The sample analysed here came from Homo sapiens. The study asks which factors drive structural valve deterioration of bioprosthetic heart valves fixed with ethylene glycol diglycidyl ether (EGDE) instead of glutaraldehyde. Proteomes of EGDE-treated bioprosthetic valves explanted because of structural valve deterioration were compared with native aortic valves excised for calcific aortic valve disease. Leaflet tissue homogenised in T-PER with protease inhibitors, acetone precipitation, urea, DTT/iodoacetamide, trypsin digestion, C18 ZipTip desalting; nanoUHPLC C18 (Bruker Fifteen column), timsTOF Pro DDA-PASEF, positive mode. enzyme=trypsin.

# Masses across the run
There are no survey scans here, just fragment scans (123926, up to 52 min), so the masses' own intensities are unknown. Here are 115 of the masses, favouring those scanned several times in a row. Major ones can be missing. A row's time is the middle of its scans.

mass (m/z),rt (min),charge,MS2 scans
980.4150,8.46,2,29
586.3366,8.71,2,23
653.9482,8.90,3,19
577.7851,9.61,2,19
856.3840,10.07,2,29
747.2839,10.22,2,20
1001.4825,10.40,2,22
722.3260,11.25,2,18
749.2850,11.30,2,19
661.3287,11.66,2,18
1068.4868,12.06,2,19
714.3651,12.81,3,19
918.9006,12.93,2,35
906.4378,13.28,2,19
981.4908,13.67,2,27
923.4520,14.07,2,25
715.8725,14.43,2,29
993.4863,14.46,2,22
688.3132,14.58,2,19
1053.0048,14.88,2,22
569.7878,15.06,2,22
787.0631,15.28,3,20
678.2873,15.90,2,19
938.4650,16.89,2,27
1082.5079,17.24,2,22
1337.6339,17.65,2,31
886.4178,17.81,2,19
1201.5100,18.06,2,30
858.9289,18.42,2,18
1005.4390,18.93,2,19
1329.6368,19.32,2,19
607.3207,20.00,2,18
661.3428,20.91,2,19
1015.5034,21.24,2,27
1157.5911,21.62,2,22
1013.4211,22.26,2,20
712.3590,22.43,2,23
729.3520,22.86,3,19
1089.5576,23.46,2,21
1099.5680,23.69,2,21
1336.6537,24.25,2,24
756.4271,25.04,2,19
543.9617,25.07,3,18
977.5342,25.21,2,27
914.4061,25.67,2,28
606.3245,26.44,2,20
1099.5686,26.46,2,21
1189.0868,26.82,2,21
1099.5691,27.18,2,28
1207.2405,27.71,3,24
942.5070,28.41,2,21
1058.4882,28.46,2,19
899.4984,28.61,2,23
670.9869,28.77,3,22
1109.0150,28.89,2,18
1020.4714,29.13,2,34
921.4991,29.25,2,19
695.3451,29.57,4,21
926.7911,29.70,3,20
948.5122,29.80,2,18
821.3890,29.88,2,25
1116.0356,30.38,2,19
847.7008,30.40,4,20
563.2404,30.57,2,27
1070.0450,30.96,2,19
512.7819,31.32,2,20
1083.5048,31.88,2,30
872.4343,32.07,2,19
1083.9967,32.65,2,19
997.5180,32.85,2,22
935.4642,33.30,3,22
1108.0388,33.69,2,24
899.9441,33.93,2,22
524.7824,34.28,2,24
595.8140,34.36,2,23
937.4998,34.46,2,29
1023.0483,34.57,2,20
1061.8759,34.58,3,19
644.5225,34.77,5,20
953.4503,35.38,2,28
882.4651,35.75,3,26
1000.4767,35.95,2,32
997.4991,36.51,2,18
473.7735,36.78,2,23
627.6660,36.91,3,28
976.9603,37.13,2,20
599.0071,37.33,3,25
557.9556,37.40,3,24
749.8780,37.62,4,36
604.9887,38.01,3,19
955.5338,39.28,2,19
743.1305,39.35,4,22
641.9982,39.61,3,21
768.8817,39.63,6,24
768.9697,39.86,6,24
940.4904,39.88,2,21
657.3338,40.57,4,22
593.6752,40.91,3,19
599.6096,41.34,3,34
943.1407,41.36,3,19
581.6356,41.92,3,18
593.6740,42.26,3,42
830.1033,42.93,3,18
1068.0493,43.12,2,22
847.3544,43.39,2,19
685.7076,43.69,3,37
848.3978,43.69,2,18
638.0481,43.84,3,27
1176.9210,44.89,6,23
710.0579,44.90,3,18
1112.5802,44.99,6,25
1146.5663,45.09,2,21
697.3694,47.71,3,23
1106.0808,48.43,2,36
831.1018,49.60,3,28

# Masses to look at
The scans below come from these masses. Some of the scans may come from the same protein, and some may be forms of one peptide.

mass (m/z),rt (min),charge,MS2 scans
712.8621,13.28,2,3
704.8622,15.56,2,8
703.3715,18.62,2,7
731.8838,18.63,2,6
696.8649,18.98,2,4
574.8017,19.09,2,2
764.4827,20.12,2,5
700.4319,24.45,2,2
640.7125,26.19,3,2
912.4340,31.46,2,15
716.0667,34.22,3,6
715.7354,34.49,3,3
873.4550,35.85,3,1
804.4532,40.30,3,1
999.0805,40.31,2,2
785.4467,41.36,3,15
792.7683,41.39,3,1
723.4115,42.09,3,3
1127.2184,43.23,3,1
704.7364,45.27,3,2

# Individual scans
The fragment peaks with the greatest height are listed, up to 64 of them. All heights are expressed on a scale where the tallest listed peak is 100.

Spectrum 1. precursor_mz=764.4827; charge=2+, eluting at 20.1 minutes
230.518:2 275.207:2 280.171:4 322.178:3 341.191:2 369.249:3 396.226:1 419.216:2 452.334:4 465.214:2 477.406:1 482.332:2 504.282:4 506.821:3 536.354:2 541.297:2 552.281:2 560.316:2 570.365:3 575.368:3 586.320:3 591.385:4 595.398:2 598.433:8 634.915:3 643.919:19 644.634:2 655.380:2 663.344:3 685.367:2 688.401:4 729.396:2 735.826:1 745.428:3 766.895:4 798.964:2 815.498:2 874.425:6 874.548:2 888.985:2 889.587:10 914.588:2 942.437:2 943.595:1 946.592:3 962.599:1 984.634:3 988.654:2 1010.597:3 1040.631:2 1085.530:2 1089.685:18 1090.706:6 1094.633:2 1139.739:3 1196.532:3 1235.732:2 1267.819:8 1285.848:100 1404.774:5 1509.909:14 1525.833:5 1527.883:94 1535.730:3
Match: EIPVTVYKPIIKK 99%
Source protein: a variant or close relative of Periostin (POSTN, Q15063)
Fragment annotation:
y11 1285.85
y9 1089.69
y7 889.59
y11-H2O 1267.82
y5 598.43
int(PVTVYK) 688.40
y11-NH3 2+ 634.92
b3-H2O 322.18
y2 275.21
y8 988.65
y9-H2O 2+ 536.35
b11-H2O 1235.73

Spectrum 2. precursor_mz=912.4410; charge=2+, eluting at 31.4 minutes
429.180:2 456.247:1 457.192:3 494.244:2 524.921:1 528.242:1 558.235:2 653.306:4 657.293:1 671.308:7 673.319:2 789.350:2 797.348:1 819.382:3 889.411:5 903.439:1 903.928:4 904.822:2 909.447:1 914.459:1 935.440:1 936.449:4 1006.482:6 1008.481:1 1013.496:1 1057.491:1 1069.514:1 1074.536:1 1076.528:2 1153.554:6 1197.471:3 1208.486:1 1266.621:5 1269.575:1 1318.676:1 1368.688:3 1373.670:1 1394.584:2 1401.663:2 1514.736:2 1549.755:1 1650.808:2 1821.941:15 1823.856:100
Match: DGHFTLFAPTNEAFEK 90%
Source protein: Periostin (POSTN, Q15063)
Fragment annotation:
prec 1823.86
b6 671.31
y10 1153.55
y9 1006.48
b8 889.41
y11 1266.62
prec-NH3 2+ 903.93
b6-H2O 653.31
b4 457.19
b13 1401.66
b5 558.24
y13 1514.74
prec-H2O 2+ 903.44
y8 935.44
b10-H2O 1069.51
b12-NH3 2+ 657.29

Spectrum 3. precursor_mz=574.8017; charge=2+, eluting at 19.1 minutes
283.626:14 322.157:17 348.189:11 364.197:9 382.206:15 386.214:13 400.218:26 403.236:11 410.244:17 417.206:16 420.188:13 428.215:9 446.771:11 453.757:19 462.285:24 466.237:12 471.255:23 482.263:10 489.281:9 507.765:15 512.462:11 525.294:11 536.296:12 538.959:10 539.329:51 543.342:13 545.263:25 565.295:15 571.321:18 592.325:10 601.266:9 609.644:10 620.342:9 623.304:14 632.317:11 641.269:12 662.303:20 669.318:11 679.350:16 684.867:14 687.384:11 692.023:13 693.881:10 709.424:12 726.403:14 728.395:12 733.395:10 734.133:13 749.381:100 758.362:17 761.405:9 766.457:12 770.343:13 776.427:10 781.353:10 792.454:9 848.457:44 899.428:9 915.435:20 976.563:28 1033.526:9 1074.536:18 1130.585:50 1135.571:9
Match: GDKVASEALMK 99%
Source protein: Periostin (POSTN, Q15063)
Fragment annotation:
y7 749.38
y8 848.46
y9 976.56
b4 400.22
b5 471.26
y10-NH3 1074.54
b8 758.36
b4-H2O 382.21
b7-H2O 669.32

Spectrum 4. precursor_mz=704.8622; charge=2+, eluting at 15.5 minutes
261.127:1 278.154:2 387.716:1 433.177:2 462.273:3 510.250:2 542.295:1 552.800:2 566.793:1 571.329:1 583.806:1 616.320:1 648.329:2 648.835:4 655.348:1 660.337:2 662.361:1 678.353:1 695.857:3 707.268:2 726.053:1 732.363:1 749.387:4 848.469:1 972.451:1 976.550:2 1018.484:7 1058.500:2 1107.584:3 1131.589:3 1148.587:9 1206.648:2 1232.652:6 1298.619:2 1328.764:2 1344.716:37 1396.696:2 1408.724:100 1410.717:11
Compared with scan 3, the neutral mass is about 260.12 Da heavier. The peaks in common include scan 3's y7, y8 and y9. Shifted by that mass: that scan's b4 to 660.34 (b6 here), b8 to 1018.48 (b10 here).
Match: IM(+15.99)GDKVASEALMK 99%
Source protein: Periostin (POSTN, Q15063)
Fragment annotation:
prec 1408.72
y11 1148.59
b10 1018.48
y7 749.39
prec-H2O 2+ 695.86
y4 462.27
b11 1131.59
b4 433.18
y9 976.55
y2 278.15
y12 2+ 648.33
b6 660.34
b2 261.13
y12-CH4SO 2+ 616.32
y6 678.35
y8 848.47
y7-NH3 732.36

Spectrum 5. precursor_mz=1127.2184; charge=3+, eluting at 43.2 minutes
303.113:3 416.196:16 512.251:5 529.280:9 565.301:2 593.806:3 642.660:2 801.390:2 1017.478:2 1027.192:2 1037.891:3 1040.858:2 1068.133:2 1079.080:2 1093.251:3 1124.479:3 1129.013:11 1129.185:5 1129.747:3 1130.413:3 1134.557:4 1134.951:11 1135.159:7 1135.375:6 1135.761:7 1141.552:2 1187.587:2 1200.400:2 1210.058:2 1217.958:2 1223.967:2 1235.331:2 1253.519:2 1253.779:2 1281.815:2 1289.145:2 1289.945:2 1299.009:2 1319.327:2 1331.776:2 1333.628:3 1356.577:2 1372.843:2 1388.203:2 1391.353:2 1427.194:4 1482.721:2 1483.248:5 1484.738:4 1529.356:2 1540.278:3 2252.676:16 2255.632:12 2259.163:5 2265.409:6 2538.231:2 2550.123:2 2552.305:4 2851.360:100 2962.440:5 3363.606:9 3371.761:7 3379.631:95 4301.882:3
Match: NGMIIPSMYNNLGLFINHYPN(+0.98)GVVTVNC(+57.02)AR 45% or NGMIIPSMYNNLGLFINHYPNGVVTVN(+0.98)C(+57.02)AR 10%
Source protein: Periostin (POSTN, Q15063), if the peptide is right
Fragment annotation (best match):
y25 2851.36
prec 3379.63
b4 416.20
b5 529.28
b5-NH3 512.25
y20 2259.16
y12-NH3 1333.63
b3 303.11
y26 2+ 1482.72
y14 2+ 801.39
y11 1187.59

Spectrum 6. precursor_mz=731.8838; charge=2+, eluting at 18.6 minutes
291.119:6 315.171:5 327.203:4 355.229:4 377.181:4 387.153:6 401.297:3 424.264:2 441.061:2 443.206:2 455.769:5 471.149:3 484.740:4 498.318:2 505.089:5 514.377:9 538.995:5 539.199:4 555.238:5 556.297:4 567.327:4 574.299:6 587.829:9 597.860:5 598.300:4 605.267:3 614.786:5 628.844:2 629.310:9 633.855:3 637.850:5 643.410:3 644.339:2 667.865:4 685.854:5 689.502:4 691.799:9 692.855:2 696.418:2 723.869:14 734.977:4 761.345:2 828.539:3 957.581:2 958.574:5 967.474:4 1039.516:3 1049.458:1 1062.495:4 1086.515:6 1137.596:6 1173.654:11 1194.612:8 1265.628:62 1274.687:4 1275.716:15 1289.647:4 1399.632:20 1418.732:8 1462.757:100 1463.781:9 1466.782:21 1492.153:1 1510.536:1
Match: GMTSEEK(+57.02)EILIR 35%
Source protein: Periostin (POSTN, Q15063), if the peptide is right
Fragment annotation:
y9 1173.65
y4 514.38
y10 2+ 637.85
b9 1062.50
y10 1274.69
y3 401.30
y5 643.41
y6 828.54
y7 957.58
y10-H2O 2+ 628.84

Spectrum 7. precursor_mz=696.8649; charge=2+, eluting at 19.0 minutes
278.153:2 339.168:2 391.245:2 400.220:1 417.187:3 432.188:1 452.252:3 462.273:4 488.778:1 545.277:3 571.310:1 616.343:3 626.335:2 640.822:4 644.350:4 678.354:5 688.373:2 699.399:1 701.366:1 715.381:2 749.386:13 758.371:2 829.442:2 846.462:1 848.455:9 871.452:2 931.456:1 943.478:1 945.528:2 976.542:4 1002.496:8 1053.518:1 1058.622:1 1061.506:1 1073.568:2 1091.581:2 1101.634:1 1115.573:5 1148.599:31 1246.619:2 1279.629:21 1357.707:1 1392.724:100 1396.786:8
Compared with scan 4, this peptide measures about 15.99 Da lighter. The peaks in common include that scan's y2, y4, y6, y7, y8, y9 and y11. Shifted by that mass: that scan's b4 to 417.19, b6 to 644.35, b10 to 1002.50, b11 to 1115.57.
Match: IMGDKVASEALMK 99%
Source protein: Periostin (POSTN, Q15063)
Fragment annotation:
prec 1392.72
y11 1148.60
y12 1279.63
y7 749.39
y8 848.46
b10 1002.50
b11 1115.57
y6 678.35
y9 976.54
b6 644.35
y4 462.27
b5 545.28
b4 417.19
y10 1091.58
y2 278.15
b6-H2O 626.34
b7 715.38
b12 1246.62
y3 391.25
y10-H2O 1073.57
b9 931.46
int(MGDK) 432.19
y9 2+ 488.78
int(GDKV) 400.22

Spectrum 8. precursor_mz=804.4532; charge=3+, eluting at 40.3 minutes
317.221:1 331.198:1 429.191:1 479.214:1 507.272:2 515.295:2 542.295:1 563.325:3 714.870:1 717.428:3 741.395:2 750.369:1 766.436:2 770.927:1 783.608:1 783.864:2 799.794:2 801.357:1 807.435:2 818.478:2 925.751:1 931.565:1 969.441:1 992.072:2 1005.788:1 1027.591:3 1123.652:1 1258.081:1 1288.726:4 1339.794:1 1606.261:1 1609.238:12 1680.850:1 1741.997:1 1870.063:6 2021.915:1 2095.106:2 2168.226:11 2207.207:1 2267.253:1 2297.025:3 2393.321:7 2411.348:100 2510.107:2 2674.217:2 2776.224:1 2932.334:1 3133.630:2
Match: DKNALQNIILYH(+57.02)LTPGVFIGK 90%
Source protein: Periostin (POSTN, Q15063)
Fragment annotation:
prec 2411.35
y19 2168.23
y16 1870.06
y11 1288.73
y10 2+ 563.33
y7 717.43
y18 2+ 1027.59
b18 2095.11
y17 2+ 992.07
y8 818.48
y15 1742.00
b10 1123.65
y3 317.22
y9 931.57
b5 542.30

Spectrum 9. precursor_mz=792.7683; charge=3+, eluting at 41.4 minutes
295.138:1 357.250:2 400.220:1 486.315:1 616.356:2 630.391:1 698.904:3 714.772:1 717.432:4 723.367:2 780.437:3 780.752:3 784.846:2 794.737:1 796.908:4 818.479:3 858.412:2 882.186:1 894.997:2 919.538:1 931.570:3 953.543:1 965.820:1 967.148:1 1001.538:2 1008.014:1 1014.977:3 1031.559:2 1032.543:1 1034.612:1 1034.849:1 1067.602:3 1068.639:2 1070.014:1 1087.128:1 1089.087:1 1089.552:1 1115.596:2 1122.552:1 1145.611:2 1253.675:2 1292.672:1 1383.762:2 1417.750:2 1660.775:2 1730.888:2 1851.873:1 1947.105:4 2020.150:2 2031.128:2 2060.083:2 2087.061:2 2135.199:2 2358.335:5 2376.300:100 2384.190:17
Match: DKNALQNIILYHLTPGVFIGK with a sodium ion in place of a proton (+21.982 Da) (unlocalised) 40%
Source protein: Periostin (POSTN, Q15063), if the peptide is right
Fragment annotation:
prec 2376.30
y7 717.43
y9 931.57
y8 818.48
b10 1145.61
b12 2+ 723.37
b20 2+ 1115.60
y10 1068.64
y11 2+ 616.36
b18 2060.08
b9 1032.54

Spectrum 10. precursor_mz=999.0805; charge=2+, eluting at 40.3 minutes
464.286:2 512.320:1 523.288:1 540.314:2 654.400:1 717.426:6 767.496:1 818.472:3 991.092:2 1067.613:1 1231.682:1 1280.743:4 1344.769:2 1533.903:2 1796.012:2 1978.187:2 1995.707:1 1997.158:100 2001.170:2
Match: ALQNIILYHLTPGVFIGK 90%
Source protein: Periostin (POSTN, Q15063)
Fragment annotation:
prec 1997.16
y7 717.43
b11 1280.74
y8 818.47
b5 540.31
y12 1344.77
y16-NH3 1796.01
y4 464.29
b14 1533.90
y11 1231.68
b5-NH3 523.29
a5 512.32

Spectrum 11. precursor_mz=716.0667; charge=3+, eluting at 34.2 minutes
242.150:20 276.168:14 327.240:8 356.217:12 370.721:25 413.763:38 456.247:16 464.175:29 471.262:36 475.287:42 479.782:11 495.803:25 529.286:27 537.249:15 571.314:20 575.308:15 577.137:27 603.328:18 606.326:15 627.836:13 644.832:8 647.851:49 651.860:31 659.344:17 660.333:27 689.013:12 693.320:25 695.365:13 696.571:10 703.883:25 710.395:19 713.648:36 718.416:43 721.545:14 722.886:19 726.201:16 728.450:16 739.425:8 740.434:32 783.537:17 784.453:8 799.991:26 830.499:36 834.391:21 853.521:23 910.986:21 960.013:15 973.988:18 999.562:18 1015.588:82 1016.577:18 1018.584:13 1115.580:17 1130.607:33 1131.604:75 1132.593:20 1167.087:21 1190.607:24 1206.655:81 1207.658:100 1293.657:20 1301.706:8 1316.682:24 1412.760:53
Match: VKVGLNELYN(+0.98)GQILETIGGK 90%
Source protein: Periostin (POSTN, Q15063)
Fragment annotation:
y10 1015.59
b10 1131.60
b13-NH3 1412.76
y5 475.29
y8 830.50
y9-NH3 2+ 471.26
y11 1130.61
b7 740.43
int(YN(+0.98)GQ) 464.18
b7 2+ 370.72
y13 2+ 703.88
b12 1316.68
b8 853.52
y12 1293.66
prec-NH3 3+ 710.40
b9 1016.58
b9-NH3 999.56
y18 2+ 960.01
y13-NH3 2+ 695.37
int(ILE) 356.22
y9 2+ 479.78
b3 327.24

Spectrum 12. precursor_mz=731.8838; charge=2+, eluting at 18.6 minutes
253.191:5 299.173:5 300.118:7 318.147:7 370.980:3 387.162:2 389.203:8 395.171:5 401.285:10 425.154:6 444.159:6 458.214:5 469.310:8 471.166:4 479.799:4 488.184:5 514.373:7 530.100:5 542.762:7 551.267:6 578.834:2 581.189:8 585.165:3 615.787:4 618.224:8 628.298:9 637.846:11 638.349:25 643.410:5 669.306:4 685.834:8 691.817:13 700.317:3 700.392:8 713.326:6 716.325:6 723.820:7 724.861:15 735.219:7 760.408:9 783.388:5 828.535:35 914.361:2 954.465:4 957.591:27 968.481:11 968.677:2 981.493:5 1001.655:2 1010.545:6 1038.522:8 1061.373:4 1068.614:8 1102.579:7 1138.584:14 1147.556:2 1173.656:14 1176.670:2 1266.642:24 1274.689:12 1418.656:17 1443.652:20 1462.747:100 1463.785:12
Match: GMTSEEK(+57.02)EILIR 70%
Source protein: Periostin (POSTN, Q15063), if the peptide is right
Fragment annotation:
prec 1462.75
y6 828.54
y7 957.59
y9 1173.66
y10 1274.69
y10 2+ 637.85
y3 401.29
y8-H2O 1068.61
y4 514.37
b5-H2O 488.18
y5 643.41

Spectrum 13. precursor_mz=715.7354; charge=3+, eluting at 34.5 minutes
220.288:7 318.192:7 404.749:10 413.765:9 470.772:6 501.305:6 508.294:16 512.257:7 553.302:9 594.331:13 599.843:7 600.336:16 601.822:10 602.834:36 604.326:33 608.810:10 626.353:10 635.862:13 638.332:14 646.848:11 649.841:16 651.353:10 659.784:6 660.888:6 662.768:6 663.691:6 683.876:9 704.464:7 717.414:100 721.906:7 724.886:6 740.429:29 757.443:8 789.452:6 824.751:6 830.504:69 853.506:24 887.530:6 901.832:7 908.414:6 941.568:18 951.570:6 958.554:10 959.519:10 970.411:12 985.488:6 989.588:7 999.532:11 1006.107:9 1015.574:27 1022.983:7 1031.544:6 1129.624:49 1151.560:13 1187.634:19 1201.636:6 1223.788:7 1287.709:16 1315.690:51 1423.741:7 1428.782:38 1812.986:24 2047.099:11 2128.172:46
Relative to scan 11, the neutral mass is about 0.99 Da lighter. Shared peaks include scan 11's b7, b8, y8 and y10. Shifted by that mass, divided by the ion's charge: that scan's b12 to 1315.69, y11 to 1129.62, y18 2+ to 959.52.
Match: VKVGLNELYNGQILETIGGK 90%
Source protein: Periostin (POSTN, Q15063)
Fragment annotation:
y7 717.41
y8 830.50
b12 1315.69
y11 1129.62
b13 1428.78
y6 604.33
b7 740.43
y10 1015.57
b8 853.51
b11 1187.63
b12-NH3 2+ 649.84
y10 2+ 508.29
a12 1287.71
y12-NH3 2+ 638.33
b11 2+ 594.33
b9-NH3 999.53
y12 2+ 646.85
y18 2+ 959.52
y9 958.55
y9-H2O 2+ 470.77

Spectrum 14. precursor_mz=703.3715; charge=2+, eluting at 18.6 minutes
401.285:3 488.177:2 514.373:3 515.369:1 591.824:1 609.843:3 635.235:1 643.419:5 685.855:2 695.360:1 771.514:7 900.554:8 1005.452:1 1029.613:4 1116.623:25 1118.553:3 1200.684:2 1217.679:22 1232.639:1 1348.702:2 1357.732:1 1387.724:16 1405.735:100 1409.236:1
Match: GMTSEEKEILIR 99%
Source protein: Periostin (POSTN, Q15063)
Fragment annotation:
prec 1405.74
y9 1116.62
y10 1217.68
y7 900.55
y6 771.51
y5 643.42
y8 1029.61
b10 1118.55
y3 401.29
y4 514.37
b5-H2O 488.18
y11 1348.70
b9 1005.45
b6 635.24

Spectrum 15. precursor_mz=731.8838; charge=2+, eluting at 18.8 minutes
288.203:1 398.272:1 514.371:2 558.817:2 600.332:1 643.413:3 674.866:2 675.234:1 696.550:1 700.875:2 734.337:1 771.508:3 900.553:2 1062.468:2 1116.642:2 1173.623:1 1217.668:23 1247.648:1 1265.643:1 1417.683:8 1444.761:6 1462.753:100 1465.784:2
Relative to scan 14, the neutral mass is about 57.02 Da heavier. The peaks in common include that scan's y4, y5, y6, y7 and y10. Moved by the same mass: scan 14's b9 to 1062.47.
Match: (+57.02)-GMTSEEKEILIR 80%
Source protein: Periostin (POSTN, Q15063), if the peptide is right
Fragment annotation:
prec 1462.75
y10 1217.67
y5 643.41
y6 771.51
y11 2+ 674.87
y9 2+ 558.82
y4 514.37
b9 1062.47
y7 900.55
y10-H2O 2+ 600.33
y2 288.20

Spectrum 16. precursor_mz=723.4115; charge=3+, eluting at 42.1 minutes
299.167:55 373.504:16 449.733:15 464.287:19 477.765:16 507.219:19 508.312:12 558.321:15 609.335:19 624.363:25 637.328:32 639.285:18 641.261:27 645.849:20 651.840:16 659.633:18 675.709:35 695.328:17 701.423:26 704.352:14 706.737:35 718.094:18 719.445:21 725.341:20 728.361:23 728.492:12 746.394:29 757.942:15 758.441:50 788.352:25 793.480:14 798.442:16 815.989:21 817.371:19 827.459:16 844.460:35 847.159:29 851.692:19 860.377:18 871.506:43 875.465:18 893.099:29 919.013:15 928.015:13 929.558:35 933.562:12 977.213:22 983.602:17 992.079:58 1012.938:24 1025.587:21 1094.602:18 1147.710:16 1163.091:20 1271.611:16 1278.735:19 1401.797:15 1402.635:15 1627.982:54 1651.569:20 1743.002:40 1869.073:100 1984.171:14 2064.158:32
Match: NALQNIILYH(+57.02)LTPGVFIGK 35%
Source protein: Periostin (POSTN, Q15063), if the peptide is right
Fragment annotation:
y17 2+ 992.08
b3 299.17
y14 1627.98
y15 2+ 871.51
b15-NH3 2+ 844.46
b6-NH3 637.33
b9-H2O 1025.59
y4 464.29
y12 1401.80
y13 2+ 757.94

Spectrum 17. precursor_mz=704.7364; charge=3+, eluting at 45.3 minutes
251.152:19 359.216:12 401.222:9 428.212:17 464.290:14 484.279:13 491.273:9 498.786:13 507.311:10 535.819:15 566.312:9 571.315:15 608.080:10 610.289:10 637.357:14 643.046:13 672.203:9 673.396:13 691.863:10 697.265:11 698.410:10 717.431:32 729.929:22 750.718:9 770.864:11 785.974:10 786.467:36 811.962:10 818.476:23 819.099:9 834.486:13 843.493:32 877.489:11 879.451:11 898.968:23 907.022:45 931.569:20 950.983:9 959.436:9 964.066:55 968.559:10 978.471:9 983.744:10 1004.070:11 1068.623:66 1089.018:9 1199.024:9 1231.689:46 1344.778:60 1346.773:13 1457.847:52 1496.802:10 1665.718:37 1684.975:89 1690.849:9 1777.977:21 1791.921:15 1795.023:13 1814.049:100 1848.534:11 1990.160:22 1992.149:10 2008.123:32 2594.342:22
Match: N(+0.98)ALQNIILYHLTPGVFIGK 35% or NALQN(+0.98)IILYHLTPGVFIGK 30% or NALQNIILYHLTPGVFIGK at M+1 20% or NALQ(+0.98)NIILYHLTPGVFIGK 5%
Source protein: Periostin (POSTN, Q15063)
Fragment annotation (best match):
y15 1684.98
y10 1068.62
y12 1344.78
y13 1457.85
y11 1231.69
y16 2+ 907.02
y7 717.43
y8 818.48
b16-H2O 1777.98
y9 931.57
int(HL) 251.15
b4 428.21
y4 464.29
y16-H2O 1795.02
y15-NH3 2+ 834.49
y7 2+ 359.22
y14 2+ 785.97
y8-NH3 2+ 401.22

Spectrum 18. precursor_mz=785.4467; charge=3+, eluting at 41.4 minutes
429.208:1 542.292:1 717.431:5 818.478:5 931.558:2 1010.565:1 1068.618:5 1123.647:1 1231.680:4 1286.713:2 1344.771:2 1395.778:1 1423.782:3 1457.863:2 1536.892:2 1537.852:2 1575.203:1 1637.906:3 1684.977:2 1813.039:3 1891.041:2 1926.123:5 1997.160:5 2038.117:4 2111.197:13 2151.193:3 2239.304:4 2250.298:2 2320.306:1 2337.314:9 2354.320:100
Compared with scan 8, the neutral mass is about 57.02 Da lighter. The peaks in common include that scan's b5, b10, y7, y8 and y9. Moved by the same mass: that scan's b18 to 2038.12, y11 to 1231.68, y15 to 1684.98, y16 to 1813.04, y19 to 2111.20.
Match: DKNALQNIILYHLTPGVFIGK 99%
Source protein: Periostin (POSTN, Q15063)
Fragment annotation:
prec 2354.32
y19 2111.20
y17 1926.12
y10 1068.62
y18 1997.16
y8 818.48
y7 717.43
y20 2239.30
b18 2038.12
y11 1231.68
b12 1423.78
y16 1813.04
b14 1637.91
b19 2151.19
b17 1891.04
y9 931.56
y12 1344.77
y13 1457.86
b11 1286.71
y15 1684.98
b5 542.29
a12 1395.78
b10 1123.65
b9 1010.57
b4 429.21

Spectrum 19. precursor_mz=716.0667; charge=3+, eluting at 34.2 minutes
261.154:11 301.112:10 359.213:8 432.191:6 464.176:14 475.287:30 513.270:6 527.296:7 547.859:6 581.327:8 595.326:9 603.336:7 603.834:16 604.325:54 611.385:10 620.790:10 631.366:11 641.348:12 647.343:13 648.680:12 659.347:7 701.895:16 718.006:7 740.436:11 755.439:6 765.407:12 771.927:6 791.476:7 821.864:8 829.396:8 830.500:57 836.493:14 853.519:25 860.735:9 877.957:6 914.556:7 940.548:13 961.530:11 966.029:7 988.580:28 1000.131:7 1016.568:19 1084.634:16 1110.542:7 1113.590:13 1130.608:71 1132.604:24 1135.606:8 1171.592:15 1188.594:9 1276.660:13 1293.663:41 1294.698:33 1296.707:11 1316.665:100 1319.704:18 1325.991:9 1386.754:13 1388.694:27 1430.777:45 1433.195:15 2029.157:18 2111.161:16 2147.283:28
Same precursor as scan 11 and at about the same time. Recurring here: that scan's b7, b8, b9, b12, y5, y8, y11 and y12.
Match: VKVGLNELYN(+0.98)GQILETIGGK 90%
Source protein: Periostin (POSTN, Q15063)
Fragment annotation:
b12 1316.67
y11 1130.61
y8 830.50
y6 604.33
y12 1293.66
y5 475.29
a9 988.58
b8 853.52
b9 1016.57
b11-NH3 1171.59
b8-NH3 836.49
int(YN(+0.98)GQ) 464.18
b10-H2O 1113.59
y12 2+ 647.34
y9-H2O 940.55
y12-NH3 1276.66
y3 261.15
b7 740.44
int(N(+0.98)GQ) 301.11
b6 611.39
y7 2+ 359.21
b16-H2O 2+ 877.96
b14 2+ 771.93

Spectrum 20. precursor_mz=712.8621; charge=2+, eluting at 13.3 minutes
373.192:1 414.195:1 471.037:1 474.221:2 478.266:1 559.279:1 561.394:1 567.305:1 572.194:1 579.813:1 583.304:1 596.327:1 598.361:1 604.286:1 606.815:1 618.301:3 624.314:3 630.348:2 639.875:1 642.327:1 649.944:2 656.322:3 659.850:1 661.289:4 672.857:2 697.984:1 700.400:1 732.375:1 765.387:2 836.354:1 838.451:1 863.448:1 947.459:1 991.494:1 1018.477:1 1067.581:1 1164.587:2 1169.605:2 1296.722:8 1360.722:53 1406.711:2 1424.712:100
Compared with scan 4, this peptide measures about 16.00 Da heavier. Shared peaks include that scan's b10. Moved by the same mass, divided by the ion's charge: that scan's y4 to 478.27, y7 to 765.39, y11 to 1164.59, y12 2+ to 656.32.
Match: IM(+15.99)GDKVASEALM(+15.99)K 90%
Source protein: Periostin (POSTN, Q15063)
Fragment annotation:
prec 1424.71
y12 2+ 656.32
y12-CH4SO 2+ 624.31
y7 765.39
b9 2+ 474.22
y11 1164.59
y4 478.27
b9 947.46
b10 1018.48
b6-H2O 642.33

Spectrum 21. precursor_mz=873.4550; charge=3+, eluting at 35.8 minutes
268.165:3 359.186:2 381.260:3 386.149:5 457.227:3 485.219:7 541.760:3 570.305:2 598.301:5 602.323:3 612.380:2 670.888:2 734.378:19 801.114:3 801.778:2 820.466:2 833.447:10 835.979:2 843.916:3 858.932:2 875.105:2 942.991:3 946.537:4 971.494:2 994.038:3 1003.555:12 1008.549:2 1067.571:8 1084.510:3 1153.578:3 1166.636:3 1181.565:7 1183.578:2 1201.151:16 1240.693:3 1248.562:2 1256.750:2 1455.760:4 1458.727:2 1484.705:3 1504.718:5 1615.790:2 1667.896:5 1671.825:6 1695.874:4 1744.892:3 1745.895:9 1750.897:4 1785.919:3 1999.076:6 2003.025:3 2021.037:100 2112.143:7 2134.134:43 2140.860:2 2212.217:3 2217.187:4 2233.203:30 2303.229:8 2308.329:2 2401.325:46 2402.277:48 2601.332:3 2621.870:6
Match: GC(+57.02)PAVLPIDHVYGTLGIVGATTTQR + a sodium ion in place of a proton (+21.982 Da) (site open) 40%
Source protein: Periostin (POSTN, Q15063), if the peptide is right
Fragment annotation:
y19 2021.04
y23 2401.33
y20 2134.13
y21 2233.20
y7 734.38
y23 2+ 1201.15
y10 1003.56
y8 833.45
y20 2+ 1067.57
b11 1181.57
b5 485.22
b6 598.30
b4 386.15
y9 946.54
a11 1153.58
b17 1785.92
b10 2+ 541.76
int(PAV) 268.17
y19-H2O 2003.03
b14-H2O 1484.71
a5 457.23
b18 2+ 942.99
b19 2+ 971.49
y7-NH3 2+ 359.19
a6 570.31
b15 1615.79

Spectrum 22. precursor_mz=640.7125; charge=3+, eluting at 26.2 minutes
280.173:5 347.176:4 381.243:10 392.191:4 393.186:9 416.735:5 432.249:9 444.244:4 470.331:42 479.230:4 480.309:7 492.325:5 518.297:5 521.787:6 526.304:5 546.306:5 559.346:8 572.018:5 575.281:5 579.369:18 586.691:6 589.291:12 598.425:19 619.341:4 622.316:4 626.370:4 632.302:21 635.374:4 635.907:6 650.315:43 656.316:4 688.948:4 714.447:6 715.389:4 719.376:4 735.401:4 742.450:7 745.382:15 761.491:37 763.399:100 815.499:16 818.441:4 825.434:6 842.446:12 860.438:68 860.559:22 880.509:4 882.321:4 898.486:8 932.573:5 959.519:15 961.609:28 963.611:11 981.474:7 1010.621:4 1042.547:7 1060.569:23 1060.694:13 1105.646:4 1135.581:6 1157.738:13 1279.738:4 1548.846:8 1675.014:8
Match: GSTFKEIPVTVYKPIIK 99%
Source protein: a variant or close relative of Periostin (POSTN, Q15063)
Fragment annotation:
b7 763.40
b8 860.44
b6 650.32
y4 470.33
y6 761.49
y8 961.61
b10 1060.57
y7 860.56
b6-H2O 632.30
y5 598.43
y10 2+ 579.37
b7-H2O 745.38
b9 959.52
y10 1157.74
b8-H2O 842.45
y6 2+ 381.24
y14 1675.01
b10-H2O 1042.55
b10-H2O 2+ 521.79
y11 2+ 635.91
int(FKEI) 518.30
a7 735.40
a6 622.32

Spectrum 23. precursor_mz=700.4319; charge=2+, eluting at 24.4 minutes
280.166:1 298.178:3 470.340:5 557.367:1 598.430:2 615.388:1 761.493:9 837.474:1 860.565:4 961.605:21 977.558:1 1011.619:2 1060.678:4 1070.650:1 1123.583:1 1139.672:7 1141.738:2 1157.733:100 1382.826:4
Compared with scan 1, the neutral mass is about 128.10 Da lighter. Shifted by that mass: scan 1's y5 to 470.34 (y4 here), y7 to 761.49 (y6 here), y8 to 860.57 (y7 here), y9 to 961.61 (y8 here), y11 to 1157.73 (y10 here).
Match: EIPVTVYKPIIK 99%
Source protein: a variant or close relative of Periostin (POSTN, Q15063)
Fragment annotation:
y10 1157.73
y8 961.61
y6 761.49
y4 470.34
y9 1060.68
y7 860.57
int(PVT) 298.18
y5 598.43
int(PVT-H2O) 280.17

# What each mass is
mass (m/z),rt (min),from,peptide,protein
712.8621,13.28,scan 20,IM(+15.99)GDKVASEALM(+15.99)K,POSTN
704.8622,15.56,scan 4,IM(+15.99)GDKVASEALMK,POSTN
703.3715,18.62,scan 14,GMTSEEKEILIR,POSTN
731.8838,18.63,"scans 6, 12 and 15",(+57.02)-GMTSEEKEILIR (uncertain),"POSTN, if the peptide is right"
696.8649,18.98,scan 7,IMGDKVASEALMK,POSTN
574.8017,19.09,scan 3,GDKVASEALMK,POSTN
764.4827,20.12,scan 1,EIPVTVYKPIIKK,a variant or close relative of POSTN
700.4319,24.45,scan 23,EIPVTVYKPIIK,a variant or close relative of POSTN
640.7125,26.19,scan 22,GSTFKEIPVTVYKPIIK,a variant or close relative of POSTN
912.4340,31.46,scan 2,DGHFTLFAPTNEAFEK,POSTN
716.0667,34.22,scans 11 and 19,VKVGLNELYN(+0.98)GQILETIGGK,POSTN
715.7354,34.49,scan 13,VKVGLNELYNGQILETIGGK,POSTN
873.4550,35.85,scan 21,"GC(+57.02)PAVLPIDHVYGTLGIVGATTTQR, carrying a sodium ion in place of a proton (+21.982 Da) at an undetermined site (only a guess)","POSTN, if the peptide is right"
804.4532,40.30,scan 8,DKNALQNIILYH(+57.02)LTPGVFIGK,POSTN
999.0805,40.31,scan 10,ALQNIILYHLTPGVFIGK,POSTN
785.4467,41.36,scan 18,DKNALQNIILYHLTPGVFIGK,POSTN
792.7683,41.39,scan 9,DKNALQNIILYHLTPGVFIGK with a sodium ion in place of a proton (+21.982 Da) (unlocalised) (only a guess),"POSTN, if the peptide is right"
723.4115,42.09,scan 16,NALQNIILYH(+57.02)LTPGVFIGK (only a guess),"POSTN, if the peptide is right"
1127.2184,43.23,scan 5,NGMIIPSMYNNLGLFINHYPN(+0.98)GVVTVNC(+57.02)AR (only a guess),"POSTN, if the peptide is right"
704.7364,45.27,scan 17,N(+0.98)ALQNIILYHLTPGVFIGK (modification uncertain),POSTN

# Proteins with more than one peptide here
- Scans 1, 2, 3, 4, 7, 8, 10, 11, 13, 14, 17, 18, 19, 20, 22 and 23: 11 peptides of Periostin (POSTN, Q15063) or of its close relatives. Scans 5, 6, 9, 12, 15, 16 and 21 may belong here too.